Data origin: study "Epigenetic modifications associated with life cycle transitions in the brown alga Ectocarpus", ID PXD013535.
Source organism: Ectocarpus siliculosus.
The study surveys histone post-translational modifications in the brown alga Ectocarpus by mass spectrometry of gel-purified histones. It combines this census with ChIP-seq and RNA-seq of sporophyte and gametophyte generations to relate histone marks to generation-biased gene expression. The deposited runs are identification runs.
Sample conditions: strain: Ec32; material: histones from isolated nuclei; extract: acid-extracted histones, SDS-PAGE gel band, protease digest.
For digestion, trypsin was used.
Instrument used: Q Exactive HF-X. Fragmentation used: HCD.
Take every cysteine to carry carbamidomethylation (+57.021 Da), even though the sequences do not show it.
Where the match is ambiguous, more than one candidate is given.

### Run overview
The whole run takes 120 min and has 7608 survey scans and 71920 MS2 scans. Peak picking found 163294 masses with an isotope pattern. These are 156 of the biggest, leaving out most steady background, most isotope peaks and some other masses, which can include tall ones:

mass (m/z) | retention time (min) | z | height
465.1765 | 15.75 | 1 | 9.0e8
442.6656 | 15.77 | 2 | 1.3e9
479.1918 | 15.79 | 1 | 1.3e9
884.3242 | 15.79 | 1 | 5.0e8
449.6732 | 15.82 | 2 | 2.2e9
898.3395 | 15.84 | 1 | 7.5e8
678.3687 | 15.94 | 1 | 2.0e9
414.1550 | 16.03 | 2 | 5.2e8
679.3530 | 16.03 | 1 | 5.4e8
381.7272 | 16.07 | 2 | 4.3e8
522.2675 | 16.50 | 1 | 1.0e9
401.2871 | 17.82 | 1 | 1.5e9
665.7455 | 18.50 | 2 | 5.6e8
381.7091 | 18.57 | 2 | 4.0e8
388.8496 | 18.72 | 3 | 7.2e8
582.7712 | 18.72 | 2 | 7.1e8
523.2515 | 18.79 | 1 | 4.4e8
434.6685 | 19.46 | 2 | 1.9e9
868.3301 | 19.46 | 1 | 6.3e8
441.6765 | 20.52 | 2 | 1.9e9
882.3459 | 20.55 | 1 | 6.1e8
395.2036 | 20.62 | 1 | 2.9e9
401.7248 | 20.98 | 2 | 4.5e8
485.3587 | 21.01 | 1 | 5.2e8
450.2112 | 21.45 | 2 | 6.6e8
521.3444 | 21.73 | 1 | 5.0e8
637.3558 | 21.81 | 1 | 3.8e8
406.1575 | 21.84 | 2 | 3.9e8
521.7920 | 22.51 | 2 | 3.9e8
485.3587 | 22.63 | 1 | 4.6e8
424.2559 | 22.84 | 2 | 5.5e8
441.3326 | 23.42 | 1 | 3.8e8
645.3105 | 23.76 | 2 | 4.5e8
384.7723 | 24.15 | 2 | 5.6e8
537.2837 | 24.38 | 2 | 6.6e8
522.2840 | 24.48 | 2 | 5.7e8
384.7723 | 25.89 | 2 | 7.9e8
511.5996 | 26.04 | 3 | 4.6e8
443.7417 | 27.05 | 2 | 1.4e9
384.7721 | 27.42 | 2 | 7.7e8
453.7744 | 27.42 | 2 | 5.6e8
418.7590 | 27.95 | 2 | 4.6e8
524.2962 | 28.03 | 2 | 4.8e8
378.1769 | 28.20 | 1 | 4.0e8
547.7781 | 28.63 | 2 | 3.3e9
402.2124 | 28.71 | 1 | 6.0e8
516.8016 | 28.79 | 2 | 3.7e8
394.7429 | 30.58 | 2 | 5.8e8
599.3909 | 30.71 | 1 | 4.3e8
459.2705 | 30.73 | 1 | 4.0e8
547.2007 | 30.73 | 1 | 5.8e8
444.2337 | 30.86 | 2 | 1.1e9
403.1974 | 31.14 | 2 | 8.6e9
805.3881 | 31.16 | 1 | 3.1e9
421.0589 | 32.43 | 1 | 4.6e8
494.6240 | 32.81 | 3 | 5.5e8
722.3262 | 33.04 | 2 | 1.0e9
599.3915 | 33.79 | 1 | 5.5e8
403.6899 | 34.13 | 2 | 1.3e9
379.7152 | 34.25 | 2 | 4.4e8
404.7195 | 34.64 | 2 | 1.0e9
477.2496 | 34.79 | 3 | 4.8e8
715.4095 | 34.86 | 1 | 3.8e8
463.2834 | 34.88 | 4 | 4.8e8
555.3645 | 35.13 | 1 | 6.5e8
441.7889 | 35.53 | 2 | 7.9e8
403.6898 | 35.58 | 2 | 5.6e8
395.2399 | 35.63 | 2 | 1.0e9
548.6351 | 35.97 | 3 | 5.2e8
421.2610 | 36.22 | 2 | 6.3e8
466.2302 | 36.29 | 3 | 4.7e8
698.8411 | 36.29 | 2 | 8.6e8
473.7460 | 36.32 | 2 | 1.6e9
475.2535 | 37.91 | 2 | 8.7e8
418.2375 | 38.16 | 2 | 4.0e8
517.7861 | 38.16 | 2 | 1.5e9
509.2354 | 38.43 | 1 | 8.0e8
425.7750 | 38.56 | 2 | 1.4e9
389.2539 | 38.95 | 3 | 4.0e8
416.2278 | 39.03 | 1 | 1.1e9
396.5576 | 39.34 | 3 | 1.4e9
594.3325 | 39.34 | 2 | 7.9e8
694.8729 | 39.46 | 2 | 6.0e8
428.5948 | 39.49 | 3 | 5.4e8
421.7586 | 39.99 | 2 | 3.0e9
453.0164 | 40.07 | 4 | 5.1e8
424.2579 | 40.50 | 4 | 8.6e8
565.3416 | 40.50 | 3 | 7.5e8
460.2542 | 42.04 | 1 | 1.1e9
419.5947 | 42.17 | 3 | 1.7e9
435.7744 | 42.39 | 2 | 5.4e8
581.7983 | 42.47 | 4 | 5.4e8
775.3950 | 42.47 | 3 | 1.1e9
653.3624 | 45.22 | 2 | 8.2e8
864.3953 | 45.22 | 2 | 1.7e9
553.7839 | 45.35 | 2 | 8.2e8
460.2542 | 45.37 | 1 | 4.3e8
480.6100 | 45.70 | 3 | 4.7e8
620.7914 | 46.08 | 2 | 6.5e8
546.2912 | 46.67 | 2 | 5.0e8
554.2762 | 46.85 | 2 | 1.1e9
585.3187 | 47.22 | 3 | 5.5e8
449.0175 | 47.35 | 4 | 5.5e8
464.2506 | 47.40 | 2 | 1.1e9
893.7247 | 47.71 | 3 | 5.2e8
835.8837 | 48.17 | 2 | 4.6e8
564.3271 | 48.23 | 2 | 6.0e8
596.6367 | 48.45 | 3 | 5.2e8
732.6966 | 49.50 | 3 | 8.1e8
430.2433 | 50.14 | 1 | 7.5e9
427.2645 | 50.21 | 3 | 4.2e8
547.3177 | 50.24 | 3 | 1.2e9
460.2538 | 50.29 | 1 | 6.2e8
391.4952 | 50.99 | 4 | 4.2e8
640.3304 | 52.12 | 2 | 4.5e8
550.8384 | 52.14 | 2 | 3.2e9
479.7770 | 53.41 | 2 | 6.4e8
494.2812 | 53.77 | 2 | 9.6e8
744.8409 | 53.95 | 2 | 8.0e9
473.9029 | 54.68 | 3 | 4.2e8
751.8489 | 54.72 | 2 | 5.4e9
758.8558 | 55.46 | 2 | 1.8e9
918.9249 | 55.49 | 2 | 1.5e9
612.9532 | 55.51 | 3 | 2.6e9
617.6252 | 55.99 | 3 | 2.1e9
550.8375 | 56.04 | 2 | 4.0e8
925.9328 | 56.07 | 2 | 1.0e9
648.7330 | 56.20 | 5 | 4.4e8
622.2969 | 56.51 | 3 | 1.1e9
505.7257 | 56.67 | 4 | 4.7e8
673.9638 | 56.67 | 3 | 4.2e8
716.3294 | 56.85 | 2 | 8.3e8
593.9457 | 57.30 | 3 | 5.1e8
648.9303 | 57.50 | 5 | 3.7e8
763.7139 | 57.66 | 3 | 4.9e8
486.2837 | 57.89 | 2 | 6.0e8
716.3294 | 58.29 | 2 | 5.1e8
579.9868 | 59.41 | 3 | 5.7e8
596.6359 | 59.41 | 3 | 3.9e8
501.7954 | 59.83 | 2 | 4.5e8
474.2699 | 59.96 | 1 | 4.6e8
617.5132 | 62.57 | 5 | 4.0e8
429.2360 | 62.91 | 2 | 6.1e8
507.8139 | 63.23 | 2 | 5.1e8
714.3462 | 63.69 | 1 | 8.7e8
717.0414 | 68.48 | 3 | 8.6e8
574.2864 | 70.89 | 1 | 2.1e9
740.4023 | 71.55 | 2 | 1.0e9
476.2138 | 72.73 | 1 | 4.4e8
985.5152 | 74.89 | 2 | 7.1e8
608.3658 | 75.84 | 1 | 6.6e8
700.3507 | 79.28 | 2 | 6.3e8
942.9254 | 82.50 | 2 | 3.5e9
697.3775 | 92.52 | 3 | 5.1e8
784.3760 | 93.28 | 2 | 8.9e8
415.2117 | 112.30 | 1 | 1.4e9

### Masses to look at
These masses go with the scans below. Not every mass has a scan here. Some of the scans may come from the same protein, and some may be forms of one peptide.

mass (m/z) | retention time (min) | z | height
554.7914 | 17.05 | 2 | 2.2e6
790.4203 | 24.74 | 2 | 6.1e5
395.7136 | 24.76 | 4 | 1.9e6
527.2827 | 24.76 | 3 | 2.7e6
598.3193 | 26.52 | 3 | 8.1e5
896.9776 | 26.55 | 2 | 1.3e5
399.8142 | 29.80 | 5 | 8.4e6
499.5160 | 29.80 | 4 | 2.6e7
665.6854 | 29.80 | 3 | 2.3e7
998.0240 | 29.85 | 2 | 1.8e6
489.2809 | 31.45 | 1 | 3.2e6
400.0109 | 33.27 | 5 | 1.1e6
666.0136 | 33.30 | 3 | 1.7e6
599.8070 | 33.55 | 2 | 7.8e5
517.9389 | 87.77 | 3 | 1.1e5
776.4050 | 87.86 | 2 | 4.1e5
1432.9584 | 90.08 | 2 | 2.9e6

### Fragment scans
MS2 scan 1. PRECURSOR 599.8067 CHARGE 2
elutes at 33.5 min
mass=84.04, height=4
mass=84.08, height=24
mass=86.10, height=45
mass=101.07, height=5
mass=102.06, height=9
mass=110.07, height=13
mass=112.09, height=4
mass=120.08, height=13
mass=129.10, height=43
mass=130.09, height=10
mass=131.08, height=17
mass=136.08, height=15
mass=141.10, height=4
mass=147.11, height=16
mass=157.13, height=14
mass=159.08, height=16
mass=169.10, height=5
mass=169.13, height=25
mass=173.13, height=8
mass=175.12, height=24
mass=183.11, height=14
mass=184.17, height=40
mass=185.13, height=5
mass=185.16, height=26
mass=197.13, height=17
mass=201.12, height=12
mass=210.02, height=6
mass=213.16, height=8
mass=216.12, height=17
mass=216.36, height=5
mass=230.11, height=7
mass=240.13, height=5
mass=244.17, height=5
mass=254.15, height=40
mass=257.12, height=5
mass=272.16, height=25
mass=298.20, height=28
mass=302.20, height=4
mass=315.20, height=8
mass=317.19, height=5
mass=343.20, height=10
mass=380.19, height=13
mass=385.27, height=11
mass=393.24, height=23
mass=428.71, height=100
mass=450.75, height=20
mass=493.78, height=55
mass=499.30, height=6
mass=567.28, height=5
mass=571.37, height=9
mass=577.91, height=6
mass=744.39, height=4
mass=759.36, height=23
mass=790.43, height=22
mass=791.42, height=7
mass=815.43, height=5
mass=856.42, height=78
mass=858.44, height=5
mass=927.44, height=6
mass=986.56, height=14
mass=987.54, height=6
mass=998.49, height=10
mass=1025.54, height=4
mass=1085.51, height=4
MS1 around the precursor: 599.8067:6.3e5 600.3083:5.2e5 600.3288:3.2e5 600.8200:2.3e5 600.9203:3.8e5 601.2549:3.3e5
Interpretation: LSAAPPTEDAAR
Posterior probability: 99%
Competing matches: none
Annotated peaks: 84.04 = imm E-H2O | 86.10 = imm L/I | 102.06 = imm E | 112.09 = imm R-NH3 | 131.08 = int SA-CO | 141.10 = int AP-CO | 159.08 = int SA | 169.10 = int AP | 173.13 = a2+ | 175.12 = y1+ | 183.11 = b2-H2O+ | 201.12 = b2+ | 230.11 = int SAA | 240.13 = int AAP | 244.17 = a3+ | 254.15 = b3-H2O+ | 272.16 = b3+ | 315.20 = a4+ | 317.19 = y3+ | 343.20 = b4+ | 380.19 = y7++ | 428.71 = y8++ | 759.36 = y7+ | 856.42 = y8+ | 998.49 = y10+ | 1085.51 = y11+

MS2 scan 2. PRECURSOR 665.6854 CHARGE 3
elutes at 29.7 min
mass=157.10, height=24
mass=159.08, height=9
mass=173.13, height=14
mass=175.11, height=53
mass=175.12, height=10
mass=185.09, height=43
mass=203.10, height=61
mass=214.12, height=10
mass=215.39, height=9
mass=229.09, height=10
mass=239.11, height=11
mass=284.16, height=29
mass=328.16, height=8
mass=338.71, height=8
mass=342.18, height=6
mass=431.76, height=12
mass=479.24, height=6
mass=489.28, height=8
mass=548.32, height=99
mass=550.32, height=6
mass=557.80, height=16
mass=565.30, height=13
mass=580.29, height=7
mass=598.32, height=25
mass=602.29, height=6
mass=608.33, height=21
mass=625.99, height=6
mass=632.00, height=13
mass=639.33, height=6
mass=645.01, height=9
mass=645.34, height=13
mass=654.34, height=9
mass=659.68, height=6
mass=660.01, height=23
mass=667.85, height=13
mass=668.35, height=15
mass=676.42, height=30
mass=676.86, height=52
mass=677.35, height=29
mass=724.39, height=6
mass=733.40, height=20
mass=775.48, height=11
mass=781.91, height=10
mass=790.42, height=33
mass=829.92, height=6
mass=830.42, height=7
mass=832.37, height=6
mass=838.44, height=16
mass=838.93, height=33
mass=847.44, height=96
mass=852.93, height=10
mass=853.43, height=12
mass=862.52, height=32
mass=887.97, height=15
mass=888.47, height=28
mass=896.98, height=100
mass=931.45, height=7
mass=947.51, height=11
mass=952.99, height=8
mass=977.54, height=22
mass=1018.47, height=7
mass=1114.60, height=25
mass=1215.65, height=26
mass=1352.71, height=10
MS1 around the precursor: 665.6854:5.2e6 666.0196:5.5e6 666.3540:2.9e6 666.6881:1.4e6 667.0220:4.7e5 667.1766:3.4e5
Interpretation: TTVNNLHTHDSVKPYIR
Posterior probability: 99%
Competing matches: none
Annotated peaks: 175.11 = a2+ | 175.12 = y1+ | 185.09 = b2-H2O+ | 203.10 = b2+ | 214.12 = int VN | 229.09 = int NN | 239.11 = int HT | 284.16 = b3-H2O+ | 328.16 = int VNN | 338.71 = y5++ | 342.18 = int NNL | 431.76 = y7++ | 479.24 = int NNLH | 489.28 = y8++ | 548.32 = y4+ | 557.80 = y9++ | 565.30 = y14+++ | 598.32 = y15+++ | 608.33 = y10++ | 632.00 = y16+++ | 659.68 = prec-H2O+++ | 660.01 = prec-NH3+++ | 667.85 = y11-H2O++ | 668.35 = y11-H2O++ 13C | 676.42 = y5+ | 676.86 = y11++ | 733.40 = y12++ | 775.48 = y6+ | 781.91 = y13-NH3++ | 790.42 = y13++ | 838.44 = y14-H2O++ | 838.93 = y14-NH3++ | 847.44 = y14++ | 862.52 = y7+ | 887.97 = y15-H2O++ | 888.47 = y15-NH3++ | 896.98 = y15++ | 947.51 = y16++ | 977.54 = y8+ | 1114.60 = y9+ | 1215.65 = y10+ | 1352.71 = y11+

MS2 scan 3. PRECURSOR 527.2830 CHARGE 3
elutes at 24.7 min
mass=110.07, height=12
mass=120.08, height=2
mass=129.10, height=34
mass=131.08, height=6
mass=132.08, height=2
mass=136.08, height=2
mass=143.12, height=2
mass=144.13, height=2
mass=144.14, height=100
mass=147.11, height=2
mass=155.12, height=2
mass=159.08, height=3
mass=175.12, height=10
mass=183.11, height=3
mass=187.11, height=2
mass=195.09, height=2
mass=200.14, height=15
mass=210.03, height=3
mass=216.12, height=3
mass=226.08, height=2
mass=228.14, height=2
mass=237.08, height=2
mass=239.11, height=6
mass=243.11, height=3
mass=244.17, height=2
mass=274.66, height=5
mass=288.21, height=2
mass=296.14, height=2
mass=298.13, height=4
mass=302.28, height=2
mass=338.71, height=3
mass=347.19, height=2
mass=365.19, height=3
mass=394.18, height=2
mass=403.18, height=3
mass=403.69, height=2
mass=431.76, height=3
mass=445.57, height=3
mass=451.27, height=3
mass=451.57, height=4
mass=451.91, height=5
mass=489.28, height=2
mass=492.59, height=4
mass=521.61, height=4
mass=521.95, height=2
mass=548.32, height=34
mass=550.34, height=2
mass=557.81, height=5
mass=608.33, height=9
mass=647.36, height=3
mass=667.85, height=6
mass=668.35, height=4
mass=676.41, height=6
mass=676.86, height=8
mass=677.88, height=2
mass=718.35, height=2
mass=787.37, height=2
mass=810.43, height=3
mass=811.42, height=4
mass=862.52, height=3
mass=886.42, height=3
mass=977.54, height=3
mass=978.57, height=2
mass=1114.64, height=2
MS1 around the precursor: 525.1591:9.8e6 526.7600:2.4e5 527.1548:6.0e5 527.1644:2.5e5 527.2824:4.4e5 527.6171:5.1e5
Against scan 2, this peptide measures about 415.21 Da lighter. Recurring here: that scan's y5++, y7+, y7++, y8+, y8++, y9++, y10++ and y11++.
Interpretation: NLHTHDSVKPYIR
Posterior probability: 99%
Competing matches: none
Annotated peaks: 110.07 = imm H | 136.08 = imm Y | 175.12 = y1+ | 187.11 = int SV | 200.14 = a2+ | 228.14 = b2+ | 239.11 = int HT | 274.66 = y4++ | 288.21 = y2+ | 338.71 = y5++ | 347.19 = b3-H2O+ | 365.19 = b3+ | 394.18 = b7-H2O++ | 403.18 = b7++ | 431.76 = y7++ | 451.27 = y3+ | 451.57 = y11+++ | 451.91 = y11+++ 13C | 489.28 = y8++ | 521.61 = prec-NH3+++ | 548.32 = y4+ | 557.81 = y9++ | 608.33 = y10++ | 667.85 = y11-H2O++ | 668.35 = y11-NH3++ | 676.41 = y5+ | 676.86 = y11++ | 862.52 = y7+ | 886.42 = b8-H2O+ | 977.54 = y8+

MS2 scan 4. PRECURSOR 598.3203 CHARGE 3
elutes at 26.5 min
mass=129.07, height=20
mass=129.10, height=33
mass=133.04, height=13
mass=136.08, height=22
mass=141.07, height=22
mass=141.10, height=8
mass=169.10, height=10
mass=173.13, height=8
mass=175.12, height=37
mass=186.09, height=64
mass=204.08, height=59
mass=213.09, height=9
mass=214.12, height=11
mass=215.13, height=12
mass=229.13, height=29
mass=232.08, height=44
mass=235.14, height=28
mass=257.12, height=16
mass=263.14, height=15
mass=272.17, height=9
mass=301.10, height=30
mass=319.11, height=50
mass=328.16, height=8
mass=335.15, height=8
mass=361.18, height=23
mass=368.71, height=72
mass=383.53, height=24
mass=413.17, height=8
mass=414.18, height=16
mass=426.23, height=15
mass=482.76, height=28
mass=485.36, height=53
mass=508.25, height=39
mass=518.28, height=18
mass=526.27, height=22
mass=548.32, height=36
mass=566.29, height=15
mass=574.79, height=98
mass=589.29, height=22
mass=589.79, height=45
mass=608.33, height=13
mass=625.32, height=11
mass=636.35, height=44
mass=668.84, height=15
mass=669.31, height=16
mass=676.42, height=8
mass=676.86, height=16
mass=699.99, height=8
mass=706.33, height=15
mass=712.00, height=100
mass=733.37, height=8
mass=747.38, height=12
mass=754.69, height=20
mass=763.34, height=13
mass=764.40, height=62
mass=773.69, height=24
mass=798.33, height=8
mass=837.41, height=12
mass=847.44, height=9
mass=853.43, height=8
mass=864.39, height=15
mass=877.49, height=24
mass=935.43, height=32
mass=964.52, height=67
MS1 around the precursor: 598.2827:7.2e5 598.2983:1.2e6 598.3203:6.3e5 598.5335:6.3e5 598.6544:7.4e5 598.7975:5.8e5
Compared with scan 2, the neutral mass is about 202.10 Da lighter. The peaks in common include scan 2's y1+, y4+, y5+, y10++, y11++ and y14++.
Interpretation: VNNLHTHDSVKPYIR
Posterior probability: 90%
Competing matches: none
Annotated peaks: 136.08 = imm Y | 175.12 = y1+ | 214.12 = b2+ | 328.16 = b3+ | 548.32 = y4+ | 608.33 = y10++ | 676.42 = y5+ | 676.86 = y11++ | 847.44 = y14++

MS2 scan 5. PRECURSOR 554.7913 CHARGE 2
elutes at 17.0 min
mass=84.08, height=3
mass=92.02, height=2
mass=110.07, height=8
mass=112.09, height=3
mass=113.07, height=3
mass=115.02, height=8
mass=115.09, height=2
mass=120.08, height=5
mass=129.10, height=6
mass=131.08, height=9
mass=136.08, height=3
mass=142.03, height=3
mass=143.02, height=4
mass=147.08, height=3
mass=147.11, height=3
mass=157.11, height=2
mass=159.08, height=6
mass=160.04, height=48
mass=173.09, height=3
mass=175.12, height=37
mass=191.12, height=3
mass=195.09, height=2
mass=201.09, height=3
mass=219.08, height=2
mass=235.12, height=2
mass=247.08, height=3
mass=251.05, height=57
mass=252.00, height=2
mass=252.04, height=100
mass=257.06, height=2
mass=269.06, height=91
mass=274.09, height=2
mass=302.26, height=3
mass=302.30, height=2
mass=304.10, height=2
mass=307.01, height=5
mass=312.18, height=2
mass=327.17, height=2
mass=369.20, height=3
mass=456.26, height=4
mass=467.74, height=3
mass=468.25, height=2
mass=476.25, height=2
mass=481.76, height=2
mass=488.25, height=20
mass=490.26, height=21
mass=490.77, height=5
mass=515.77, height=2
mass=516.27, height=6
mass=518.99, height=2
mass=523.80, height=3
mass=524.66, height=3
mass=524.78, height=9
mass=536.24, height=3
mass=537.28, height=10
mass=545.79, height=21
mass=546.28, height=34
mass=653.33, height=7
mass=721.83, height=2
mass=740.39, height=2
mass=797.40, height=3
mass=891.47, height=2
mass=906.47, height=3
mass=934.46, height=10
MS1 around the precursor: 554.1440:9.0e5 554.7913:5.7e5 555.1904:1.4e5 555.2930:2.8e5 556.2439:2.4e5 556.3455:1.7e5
Interpretation: EAVRHFGHR
Posterior probability: 99%
Competing matches: none
Annotated peaks: 110.07 = imm H | 112.09 = imm R-NH3 | 120.08 = imm F | 157.11 = y1-H2O+ | 173.09 = a2+ | 175.12 = y1+ | 201.09 = b2+ | 312.18 = y2+ | 327.17 = y5++ | 369.20 = y3+ | 456.26 = b4+ | 467.74 = b8++ | 481.76 = y8-NH3++ | 516.27 = y4+ | 545.79 = prec-H2O++ | 546.28 = prec-NH3++ | 653.33 = y5+ | 740.39 = b6+ | 797.40 = b7+ | 891.47 = y7-NH3+ | 906.47 = a8+ | 934.46 = b8+

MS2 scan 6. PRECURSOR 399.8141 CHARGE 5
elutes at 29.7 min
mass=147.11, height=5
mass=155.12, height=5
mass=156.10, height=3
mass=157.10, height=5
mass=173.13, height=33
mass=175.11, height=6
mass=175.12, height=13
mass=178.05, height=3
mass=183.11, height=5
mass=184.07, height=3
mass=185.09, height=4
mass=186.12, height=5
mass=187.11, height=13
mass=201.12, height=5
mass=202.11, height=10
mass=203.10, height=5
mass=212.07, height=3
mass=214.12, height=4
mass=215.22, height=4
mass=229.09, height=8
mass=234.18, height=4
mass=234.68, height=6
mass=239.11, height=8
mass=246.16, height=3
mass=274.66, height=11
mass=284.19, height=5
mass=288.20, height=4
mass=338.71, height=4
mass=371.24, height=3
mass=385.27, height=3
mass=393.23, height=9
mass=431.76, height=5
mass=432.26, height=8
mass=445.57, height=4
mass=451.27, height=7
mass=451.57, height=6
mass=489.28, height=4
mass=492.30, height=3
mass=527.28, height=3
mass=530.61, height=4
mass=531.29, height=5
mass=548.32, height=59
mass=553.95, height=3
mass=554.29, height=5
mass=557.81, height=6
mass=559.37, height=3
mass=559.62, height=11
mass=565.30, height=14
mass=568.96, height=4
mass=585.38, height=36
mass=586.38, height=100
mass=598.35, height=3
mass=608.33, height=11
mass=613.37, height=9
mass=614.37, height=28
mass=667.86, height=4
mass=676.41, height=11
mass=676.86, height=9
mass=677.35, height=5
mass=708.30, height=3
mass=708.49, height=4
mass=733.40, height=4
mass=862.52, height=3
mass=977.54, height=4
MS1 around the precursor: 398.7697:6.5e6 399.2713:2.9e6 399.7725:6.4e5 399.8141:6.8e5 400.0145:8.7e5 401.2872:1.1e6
The same neutral mass as scan 2, in a different charge state and at about the same time. Recurring here: that scan's y7++, y8+, y8++, y9++, y10++, y11++, y12++ and y14+++.
Interpretation: TTVNNLHTHDSVKPYIR
Posterior probability: 99%
Competing matches: none
Annotated peaks: 175.11 = a2+ | 175.12 = y1+ | 185.09 = b2-H2O+ | 203.10 = b2+ | 274.66 = y4++ | 288.20 = y2+ | 338.71 = y5++ | 431.76 = y7++ | 451.27 = y3+ | 451.57 = y11+++ | 489.28 = y8++ | 527.28 = y13+++ | 548.32 = y4+ | 557.81 = y9++ | 565.30 = y14+++ | 608.33 = y10++ | 676.41 = y5+ | 676.86 = y11++ | 733.40 = y12++ | 862.52 = y7+ | 977.54 = y8+

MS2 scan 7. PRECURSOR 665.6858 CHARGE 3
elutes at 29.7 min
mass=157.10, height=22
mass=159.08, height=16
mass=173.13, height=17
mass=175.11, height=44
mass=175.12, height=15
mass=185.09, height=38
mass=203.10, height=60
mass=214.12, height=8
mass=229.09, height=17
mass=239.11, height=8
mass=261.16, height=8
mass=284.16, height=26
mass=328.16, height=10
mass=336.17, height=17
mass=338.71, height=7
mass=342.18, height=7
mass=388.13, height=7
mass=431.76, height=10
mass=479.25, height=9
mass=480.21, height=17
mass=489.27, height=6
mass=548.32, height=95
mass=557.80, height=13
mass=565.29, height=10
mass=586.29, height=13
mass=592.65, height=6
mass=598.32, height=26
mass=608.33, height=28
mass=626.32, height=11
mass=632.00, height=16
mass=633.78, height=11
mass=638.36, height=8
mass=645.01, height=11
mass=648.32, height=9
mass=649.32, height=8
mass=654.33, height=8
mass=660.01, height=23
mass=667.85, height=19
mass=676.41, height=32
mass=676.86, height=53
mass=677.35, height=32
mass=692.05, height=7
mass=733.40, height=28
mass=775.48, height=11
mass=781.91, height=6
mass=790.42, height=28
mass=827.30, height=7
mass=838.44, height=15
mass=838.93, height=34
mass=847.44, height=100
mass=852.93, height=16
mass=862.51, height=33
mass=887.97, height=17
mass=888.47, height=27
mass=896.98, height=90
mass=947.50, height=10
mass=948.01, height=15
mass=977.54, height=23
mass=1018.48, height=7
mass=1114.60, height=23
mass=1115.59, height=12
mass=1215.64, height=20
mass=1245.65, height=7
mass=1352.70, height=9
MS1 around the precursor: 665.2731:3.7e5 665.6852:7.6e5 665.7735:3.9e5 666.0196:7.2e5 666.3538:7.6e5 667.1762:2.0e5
The same precursor as scan 2 and at about the same time. Recurring here: scan 2's y12++, y13++, y14++, y14+++, y15++, y15+++, y16++ and y16+++.
Interpretation: TTVNNLHTHDSVKPYIR
Posterior probability: 99%
Competing matches: none
Annotated peaks: 175.11 = a2+ | 175.12 = y1+ | 185.09 = b2-H2O+ | 203.10 = b2+ | 214.12 = int VN | 229.09 = int NN | 239.11 = int HT | 284.16 = b3-H2O+ | 328.16 = int VNN | 338.71 = y5++ | 342.18 = int NNL | 431.76 = y7++ | 489.27 = y8++ | 548.32 = y4+ | 557.80 = y9++ | 565.29 = y14+++ | 598.32 = y15+++ | 608.33 = y10++ | 632.00 = y16+++ | 660.01 = prec-NH3+++ | 667.85 = y11-H2O++ | 676.41 = y5+ | 676.86 = y11++ | 733.40 = y12++ | 775.48 = y6+ | 781.91 = y13-NH3++ | 790.42 = y13++ | 838.44 = y14-H2O++ | 838.93 = y14-NH3++ | 847.44 = y14++ | 862.51 = y7+ | 887.97 = y15-H2O++ | 888.47 = y15-NH3++ | 896.98 = y15++ | 947.50 = y16++ | 948.01 = y16++ 13C | 977.54 = y8+ | 1114.60 = y9+ | 1215.64 = y10+ | 1352.70 = y11+

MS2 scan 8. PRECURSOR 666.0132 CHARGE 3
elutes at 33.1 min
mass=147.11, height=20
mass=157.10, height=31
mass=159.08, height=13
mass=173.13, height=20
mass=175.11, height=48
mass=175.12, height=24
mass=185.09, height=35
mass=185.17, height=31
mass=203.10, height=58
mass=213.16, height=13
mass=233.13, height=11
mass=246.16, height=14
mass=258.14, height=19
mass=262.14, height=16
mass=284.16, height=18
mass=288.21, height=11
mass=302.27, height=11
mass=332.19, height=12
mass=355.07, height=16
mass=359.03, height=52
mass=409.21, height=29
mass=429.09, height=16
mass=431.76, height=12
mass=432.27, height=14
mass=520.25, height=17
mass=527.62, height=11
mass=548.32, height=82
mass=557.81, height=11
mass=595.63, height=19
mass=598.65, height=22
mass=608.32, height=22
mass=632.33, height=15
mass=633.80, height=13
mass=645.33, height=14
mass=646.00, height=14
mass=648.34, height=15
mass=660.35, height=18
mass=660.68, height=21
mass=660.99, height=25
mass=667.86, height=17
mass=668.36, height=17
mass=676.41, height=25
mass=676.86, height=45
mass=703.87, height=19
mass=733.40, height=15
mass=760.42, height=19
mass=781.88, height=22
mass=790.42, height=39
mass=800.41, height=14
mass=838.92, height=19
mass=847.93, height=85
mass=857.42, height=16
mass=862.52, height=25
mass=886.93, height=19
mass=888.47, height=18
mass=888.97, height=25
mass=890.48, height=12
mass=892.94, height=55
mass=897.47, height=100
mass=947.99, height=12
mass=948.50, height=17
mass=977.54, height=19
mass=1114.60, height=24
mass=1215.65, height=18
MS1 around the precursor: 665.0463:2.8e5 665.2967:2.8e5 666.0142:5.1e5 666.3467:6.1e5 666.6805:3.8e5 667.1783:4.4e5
Compared with scan 7, the neutral mass is about 0.98 Da heavier. Shared peaks include that scan's y8+, y9+, y9++, y10+, y10++, y11++, y12++ and y13++. Shifted by that mass, divided by the ion's charge: that scan's y14++ to 847.93, y15++ to 897.47, y15+++ to 598.65, y16++ to 947.99, y16+++ to 632.33.
Interpretation: TTVN[Deamidated]NLHTHDSVKPYIR
Posterior probability: 95%
Competing matches: TTVNN[Deamidated]LHTHDSVKPYIR, 5%
Annotated peaks (top candidate): 175.11 = a2+ | 175.12 = y1+ | 185.09 = b2-H2O+ | 203.10 = b2+ | 284.16 = b3-H2O+ | 288.21 = y2+ | 431.76 = y7++ | 548.32 = y4+ | 557.81 = y9++ | 598.65 = y15+++ | 608.32 = y10++ | 632.33 = y16+++ | 667.86 = y11-H2O++ | 668.36 = y11-H2O++ 13C | 676.41 = y5+ | 676.86 = y11++ | 733.40 = y12++ | 790.42 = y13++ | 838.92 = y14-H2O++ | 847.93 = y14++ | 862.52 = y7+ | 888.47 = y15-H2O++ | 888.97 = y15-NH3++ | 897.47 = y15++ | 947.99 = y16++ | 948.50 = y16++ 13C | 977.54 = y8+ | 1114.60 = y9+ | 1215.65 = y10+

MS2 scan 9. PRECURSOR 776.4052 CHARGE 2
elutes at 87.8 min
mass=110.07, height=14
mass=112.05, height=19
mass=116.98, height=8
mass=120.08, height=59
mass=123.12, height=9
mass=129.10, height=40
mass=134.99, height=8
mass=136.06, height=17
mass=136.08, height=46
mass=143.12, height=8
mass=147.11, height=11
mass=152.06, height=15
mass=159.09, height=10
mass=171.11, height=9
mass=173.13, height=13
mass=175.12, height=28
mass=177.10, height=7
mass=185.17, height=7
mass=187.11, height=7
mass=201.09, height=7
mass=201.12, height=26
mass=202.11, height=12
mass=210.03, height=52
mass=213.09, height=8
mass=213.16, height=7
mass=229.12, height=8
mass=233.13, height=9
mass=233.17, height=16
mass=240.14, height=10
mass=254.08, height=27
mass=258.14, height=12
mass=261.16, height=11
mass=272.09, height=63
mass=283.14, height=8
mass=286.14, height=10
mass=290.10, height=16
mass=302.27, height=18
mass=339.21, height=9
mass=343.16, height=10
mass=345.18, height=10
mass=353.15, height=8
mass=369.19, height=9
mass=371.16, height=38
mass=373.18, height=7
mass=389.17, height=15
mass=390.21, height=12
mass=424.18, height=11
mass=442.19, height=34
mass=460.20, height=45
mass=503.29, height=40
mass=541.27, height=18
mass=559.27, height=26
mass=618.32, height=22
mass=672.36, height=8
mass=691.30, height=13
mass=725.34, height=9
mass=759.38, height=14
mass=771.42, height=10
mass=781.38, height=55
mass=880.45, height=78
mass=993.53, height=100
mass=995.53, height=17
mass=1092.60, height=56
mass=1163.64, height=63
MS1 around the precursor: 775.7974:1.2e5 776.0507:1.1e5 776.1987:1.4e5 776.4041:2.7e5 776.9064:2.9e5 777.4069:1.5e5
Interpretation: DSSVAVIVYDITNR
Posterior probability: 99%
Competing matches: none
Annotated peaks: 136.08 = imm Y | 143.12 = int VA-CO | 171.11 = int VA | 175.12 = y1+ | 185.17 = int VI-CO | 187.11 = int SV | 201.12 = int DI-CO | 213.16 = int VI | 229.12 = int DI | 240.14 = int SVA-H2O | 258.14 = int SVA | 272.09 = b3-H2O+ | 290.10 = b3+ | 345.18 = int SSVA | 371.16 = b4-H2O+ | 389.17 = b4+ | 390.21 = y3+ | 442.19 = b5-H2O+ | 460.20 = b5+ | 503.29 = y4+ | 541.27 = b6-H2O+ | 559.27 = b6+ | 618.32 = y5+ | 672.36 = b7+ | 771.42 = b8+ | 781.38 = y6+ | 880.45 = y7+ | 993.53 = y8+ | 1092.60 = y9+ | 1163.64 = y10+

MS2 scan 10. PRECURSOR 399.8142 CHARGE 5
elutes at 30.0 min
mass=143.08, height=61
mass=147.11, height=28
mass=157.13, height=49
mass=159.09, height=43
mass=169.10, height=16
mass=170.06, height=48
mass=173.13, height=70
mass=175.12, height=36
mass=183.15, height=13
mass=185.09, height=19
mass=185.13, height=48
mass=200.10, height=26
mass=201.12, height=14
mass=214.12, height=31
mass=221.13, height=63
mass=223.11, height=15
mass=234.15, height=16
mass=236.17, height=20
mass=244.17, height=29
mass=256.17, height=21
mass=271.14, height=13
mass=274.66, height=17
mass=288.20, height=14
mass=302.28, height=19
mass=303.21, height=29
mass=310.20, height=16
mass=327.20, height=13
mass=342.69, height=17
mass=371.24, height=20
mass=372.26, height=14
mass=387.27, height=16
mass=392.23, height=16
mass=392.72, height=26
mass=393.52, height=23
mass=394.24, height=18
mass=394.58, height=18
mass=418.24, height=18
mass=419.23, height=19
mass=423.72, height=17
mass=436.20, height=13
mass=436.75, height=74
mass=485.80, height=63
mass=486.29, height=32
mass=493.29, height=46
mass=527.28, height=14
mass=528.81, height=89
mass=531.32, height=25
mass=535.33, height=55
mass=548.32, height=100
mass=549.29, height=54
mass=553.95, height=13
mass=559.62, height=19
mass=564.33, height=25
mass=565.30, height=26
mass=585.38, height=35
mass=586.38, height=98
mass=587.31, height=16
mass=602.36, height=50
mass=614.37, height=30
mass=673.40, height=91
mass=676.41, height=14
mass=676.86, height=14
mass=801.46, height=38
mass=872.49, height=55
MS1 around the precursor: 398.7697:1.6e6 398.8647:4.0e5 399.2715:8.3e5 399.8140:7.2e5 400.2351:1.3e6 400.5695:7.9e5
Same neutral mass as scan 2, at another charge and at about the same time. Recurring here: scan 2's y1+, y4+, y5+, y11++ and y14+++.
Interpretation: TTVNNLHTHDSVKPYIR
Posterior probability: 90%
Competing matches: none
Annotated peaks: 175.12 = y1+ | 185.09 = b2-H2O+ | 274.66 = y4++ | 288.20 = y2+ | 527.28 = y13+++ | 548.32 = y4+ | 549.29 = y9-NH3++ | 565.30 = y14+++ | 676.41 = y5+ | 676.86 = y11++

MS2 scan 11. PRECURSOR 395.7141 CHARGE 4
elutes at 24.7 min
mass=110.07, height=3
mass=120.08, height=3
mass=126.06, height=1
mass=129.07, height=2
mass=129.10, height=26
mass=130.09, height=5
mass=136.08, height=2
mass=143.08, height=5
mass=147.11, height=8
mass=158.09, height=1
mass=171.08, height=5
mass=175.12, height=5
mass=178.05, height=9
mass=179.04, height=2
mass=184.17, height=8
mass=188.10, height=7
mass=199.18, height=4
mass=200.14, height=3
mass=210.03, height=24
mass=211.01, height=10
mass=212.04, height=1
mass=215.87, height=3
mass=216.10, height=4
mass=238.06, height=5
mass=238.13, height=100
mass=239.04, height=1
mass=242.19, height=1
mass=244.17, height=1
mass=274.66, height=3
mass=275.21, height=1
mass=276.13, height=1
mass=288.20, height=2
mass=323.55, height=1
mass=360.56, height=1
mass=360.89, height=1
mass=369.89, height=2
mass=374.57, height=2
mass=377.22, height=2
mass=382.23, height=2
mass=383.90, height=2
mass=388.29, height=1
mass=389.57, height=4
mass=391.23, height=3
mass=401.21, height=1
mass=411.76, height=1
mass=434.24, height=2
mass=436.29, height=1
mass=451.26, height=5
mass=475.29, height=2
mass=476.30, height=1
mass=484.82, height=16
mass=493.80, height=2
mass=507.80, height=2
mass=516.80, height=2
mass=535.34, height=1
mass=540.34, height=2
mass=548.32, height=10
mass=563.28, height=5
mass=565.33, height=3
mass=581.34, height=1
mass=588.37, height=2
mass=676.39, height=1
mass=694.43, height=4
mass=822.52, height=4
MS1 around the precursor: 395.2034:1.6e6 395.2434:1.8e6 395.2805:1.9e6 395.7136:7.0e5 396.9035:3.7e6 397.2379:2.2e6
Same neutral mass as scan 3, at another charge and at about the same time. The peaks in common include that scan's y1+, y2+, y3+, y4+ and y4++.
Interpretation: NLHTHDSVKPYIR
Posterior probability: 70%
Competing matches: other, 30%
Annotated peaks: 110.07 = imm H | 136.08 = imm Y | 158.09 = y1-NH3+ | 175.12 = y1+ | 200.14 = a2+ | 274.66 = y4++ | 288.20 = y2+ | 434.24 = y3-NH3+ | 451.26 = y3+ | 548.32 = y4+

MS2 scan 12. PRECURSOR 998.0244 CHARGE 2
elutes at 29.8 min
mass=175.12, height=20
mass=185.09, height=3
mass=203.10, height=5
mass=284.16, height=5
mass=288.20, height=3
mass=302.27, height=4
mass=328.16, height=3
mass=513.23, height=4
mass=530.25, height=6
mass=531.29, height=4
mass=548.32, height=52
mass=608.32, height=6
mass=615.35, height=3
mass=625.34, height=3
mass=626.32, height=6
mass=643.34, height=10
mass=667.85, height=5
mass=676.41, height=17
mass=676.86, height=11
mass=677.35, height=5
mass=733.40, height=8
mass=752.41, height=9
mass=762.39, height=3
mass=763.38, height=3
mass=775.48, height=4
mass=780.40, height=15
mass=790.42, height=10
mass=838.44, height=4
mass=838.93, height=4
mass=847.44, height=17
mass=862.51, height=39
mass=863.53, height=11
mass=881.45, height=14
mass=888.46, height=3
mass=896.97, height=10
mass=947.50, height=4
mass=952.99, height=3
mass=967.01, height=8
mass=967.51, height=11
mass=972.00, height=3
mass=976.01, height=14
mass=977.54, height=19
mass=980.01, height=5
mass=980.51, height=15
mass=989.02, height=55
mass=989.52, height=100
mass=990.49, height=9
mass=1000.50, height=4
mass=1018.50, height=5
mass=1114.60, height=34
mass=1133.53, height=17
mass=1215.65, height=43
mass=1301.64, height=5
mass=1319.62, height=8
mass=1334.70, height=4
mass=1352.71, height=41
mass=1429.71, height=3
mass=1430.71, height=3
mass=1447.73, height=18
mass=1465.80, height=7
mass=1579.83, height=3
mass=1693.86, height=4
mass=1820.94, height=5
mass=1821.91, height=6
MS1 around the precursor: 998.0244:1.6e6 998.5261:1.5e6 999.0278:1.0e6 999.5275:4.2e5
Same neutral mass as scan 2, in a different charge state and at about the same time. Recurring here: scan 2's y10++, y11+, y11++, y12++, y13++, y14++, y15++ and y16++.
Interpretation: TTVNNLHTHDSVKPYIR
Posterior probability: 99%
Competing matches: none
Annotated peaks: 175.12 = y1+ | 185.09 = b2-H2O+ | 203.10 = b2+ | 284.16 = b3-H2O+ | 288.20 = y2+ | 328.16 = int VNN | 513.23 = b5-NH3+ | 530.25 = b5+ | 531.29 = y4-NH3+ | 548.32 = y4+ | 608.32 = y10++ | 615.35 = a6+ | 625.34 = b6-H2O+ | 626.32 = b6-NH3+ | 643.34 = b6+ | 667.85 = y11-H2O++ | 676.41 = y5+ | 676.86 = y11++ | 733.40 = y12++ | 752.41 = a7+ | 762.39 = b7-H2O+ | 763.38 = b7-NH3+ | 775.48 = y6+ | 780.40 = b7+ | 790.42 = y13++ | 838.44 = y14-H2O++ | 838.93 = y14-NH3++ | 847.44 = y14++ | 862.51 = y7+ | 881.45 = b8+ | 888.46 = y15-NH3++ | 896.97 = y15++ | 947.50 = y16++ | 977.54 = y8+ | 989.02 = prec-H2O++ | 989.52 = prec-NH3++ | 1000.50 = b9-H2O+ | 1018.50 = b9+ | 1114.60 = y9+ | 1133.53 = b10+ | 1215.65 = y10+ | 1319.62 = b12+ | 1334.70 = y11-H2O+ | 1352.71 = y11+ | 1429.71 = b13-H2O+ | 1430.71 = b13-NH3+ | 1447.73 = b13+ | 1465.80 = y12+ | 1579.83 = y13+ | 1693.86 = y14+ | 1820.94 = b16+

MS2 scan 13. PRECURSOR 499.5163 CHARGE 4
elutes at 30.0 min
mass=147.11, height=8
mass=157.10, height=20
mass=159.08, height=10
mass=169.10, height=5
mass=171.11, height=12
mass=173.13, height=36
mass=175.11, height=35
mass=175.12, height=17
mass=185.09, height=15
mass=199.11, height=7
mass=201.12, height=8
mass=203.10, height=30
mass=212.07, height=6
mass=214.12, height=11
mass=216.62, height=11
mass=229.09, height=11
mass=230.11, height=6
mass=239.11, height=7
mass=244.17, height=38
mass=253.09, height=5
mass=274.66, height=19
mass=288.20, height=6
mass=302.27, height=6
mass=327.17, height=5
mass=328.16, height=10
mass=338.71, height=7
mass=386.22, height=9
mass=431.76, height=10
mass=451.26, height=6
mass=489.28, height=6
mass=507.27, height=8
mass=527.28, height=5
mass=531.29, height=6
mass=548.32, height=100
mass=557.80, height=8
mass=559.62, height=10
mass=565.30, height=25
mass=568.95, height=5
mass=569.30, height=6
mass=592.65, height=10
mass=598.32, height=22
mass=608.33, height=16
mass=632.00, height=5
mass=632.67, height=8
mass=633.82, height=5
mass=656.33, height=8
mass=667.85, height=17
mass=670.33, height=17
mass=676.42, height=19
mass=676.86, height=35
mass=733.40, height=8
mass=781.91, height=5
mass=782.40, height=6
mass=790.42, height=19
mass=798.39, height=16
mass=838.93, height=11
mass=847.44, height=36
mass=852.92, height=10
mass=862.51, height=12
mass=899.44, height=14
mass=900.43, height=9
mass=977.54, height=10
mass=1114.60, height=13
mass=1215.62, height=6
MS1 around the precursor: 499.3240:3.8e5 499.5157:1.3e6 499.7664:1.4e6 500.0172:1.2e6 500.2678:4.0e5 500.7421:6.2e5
Same neutral mass as scan 7, at another charge and at about the same time. The peaks in common include scan 7's y10++, y11++, y12++, y13++, y14++, y14+++, y15+++ and y16+++.
Interpretation: TTVNNLHTHDSVKPYIR
Posterior probability: 99%
Competing matches: none
Annotated peaks: 173.13 = int TV-CO | 175.11 = a2+ | 175.12 = y1+ | 185.09 = b2-H2O+ | 201.12 = int TV | 203.10 = b2+ | 214.12 = int VN | 229.09 = int NN | 239.11 = int HT | 253.09 = int HD | 274.66 = y4++ | 288.20 = y2+ | 328.16 = int VNN | 338.71 = y5++ | 431.76 = y7++ | 451.26 = y3+ | 489.28 = y8++ | 527.28 = y13+++ | 531.29 = y4-NH3+ | 548.32 = y4+ | 557.80 = y9++ | 565.30 = y14+++ | 598.32 = y15+++ | 608.33 = y10++ | 632.00 = y16+++ | 667.85 = y11-H2O++ | 676.42 = y5+ | 676.86 = y11++ | 733.40 = y12++ | 781.91 = y13-NH3++ | 782.40 = y13-NH3++ 13C | 790.42 = y13++ | 838.93 = y14-NH3++ | 847.44 = y14++ | 862.51 = y7+ | 977.54 = y8+ | 1114.60 = y9+

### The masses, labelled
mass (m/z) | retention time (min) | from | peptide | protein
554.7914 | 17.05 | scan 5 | EAVRHFGHR | Cytoplasmic ribosomal protein L18 (D7FML2)
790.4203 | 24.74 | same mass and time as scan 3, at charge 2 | NLHTHDSVKPYIR | Cytoplasmic ribosomal protein L18 (D7FML2)
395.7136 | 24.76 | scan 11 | NLHTHDSVKPYIR (uncertain) | Cytoplasmic ribosomal protein L18 (D7FML2), if the peptide is right
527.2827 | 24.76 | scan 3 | NLHTHDSVKPYIR | Cytoplasmic ribosomal protein L18 (D7FML2)
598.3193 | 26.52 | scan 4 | VNNLHTHDSVKPYIR | Cytoplasmic ribosomal protein L18 (D7FML2)
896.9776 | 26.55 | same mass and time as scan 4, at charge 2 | VNNLHTHDSVKPYIR | Cytoplasmic ribosomal protein L18 (D7FML2)
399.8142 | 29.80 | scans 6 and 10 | TTVNNLHTHDSVKPYIR | Cytoplasmic ribosomal protein L18 (D7FML2)
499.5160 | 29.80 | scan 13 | TTVNNLHTHDSVKPYIR | Cytoplasmic ribosomal protein L18 (D7FML2)
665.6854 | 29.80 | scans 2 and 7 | TTVNNLHTHDSVKPYIR | Cytoplasmic ribosomal protein L18 (D7FML2)
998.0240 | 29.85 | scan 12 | TTVNNLHTHDSVKPYIR | Cytoplasmic ribosomal protein L18 (D7FML2)
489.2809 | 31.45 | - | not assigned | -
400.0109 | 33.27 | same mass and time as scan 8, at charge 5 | TTVN[Deamidated]NLHTHDSVKPYIR (site uncertain) | Cytoplasmic ribosomal protein L18 (D7FML2)
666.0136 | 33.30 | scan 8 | TTVN[Deamidated]NLHTHDSVKPYIR (site uncertain) | Cytoplasmic ribosomal protein L18 (D7FML2)
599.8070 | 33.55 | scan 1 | LSAAPPTEDAAR | Rab6
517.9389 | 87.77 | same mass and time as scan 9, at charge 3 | DSSVAVIVYDITNR | Rab6
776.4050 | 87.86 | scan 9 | DSSVAVIVYDITNR | Rab6
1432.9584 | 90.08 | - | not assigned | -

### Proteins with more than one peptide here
- Scans 1 and 9: 2 peptides of Rab6, RAB family GTPase (Rab6, D7FMQ4). These scans cover residues 93-106 and 202-213 of its 217 residues.
- Scans 2, 3, 4, 5, 6, 7, 8, 10, 12 and 13: 4 peptides of Cytoplasmic ribosomal protein L18 (Esi_0017_0105, D7FML2). These scans cover residues 147-172 of its 192 residues. Scan 11 may belong here too.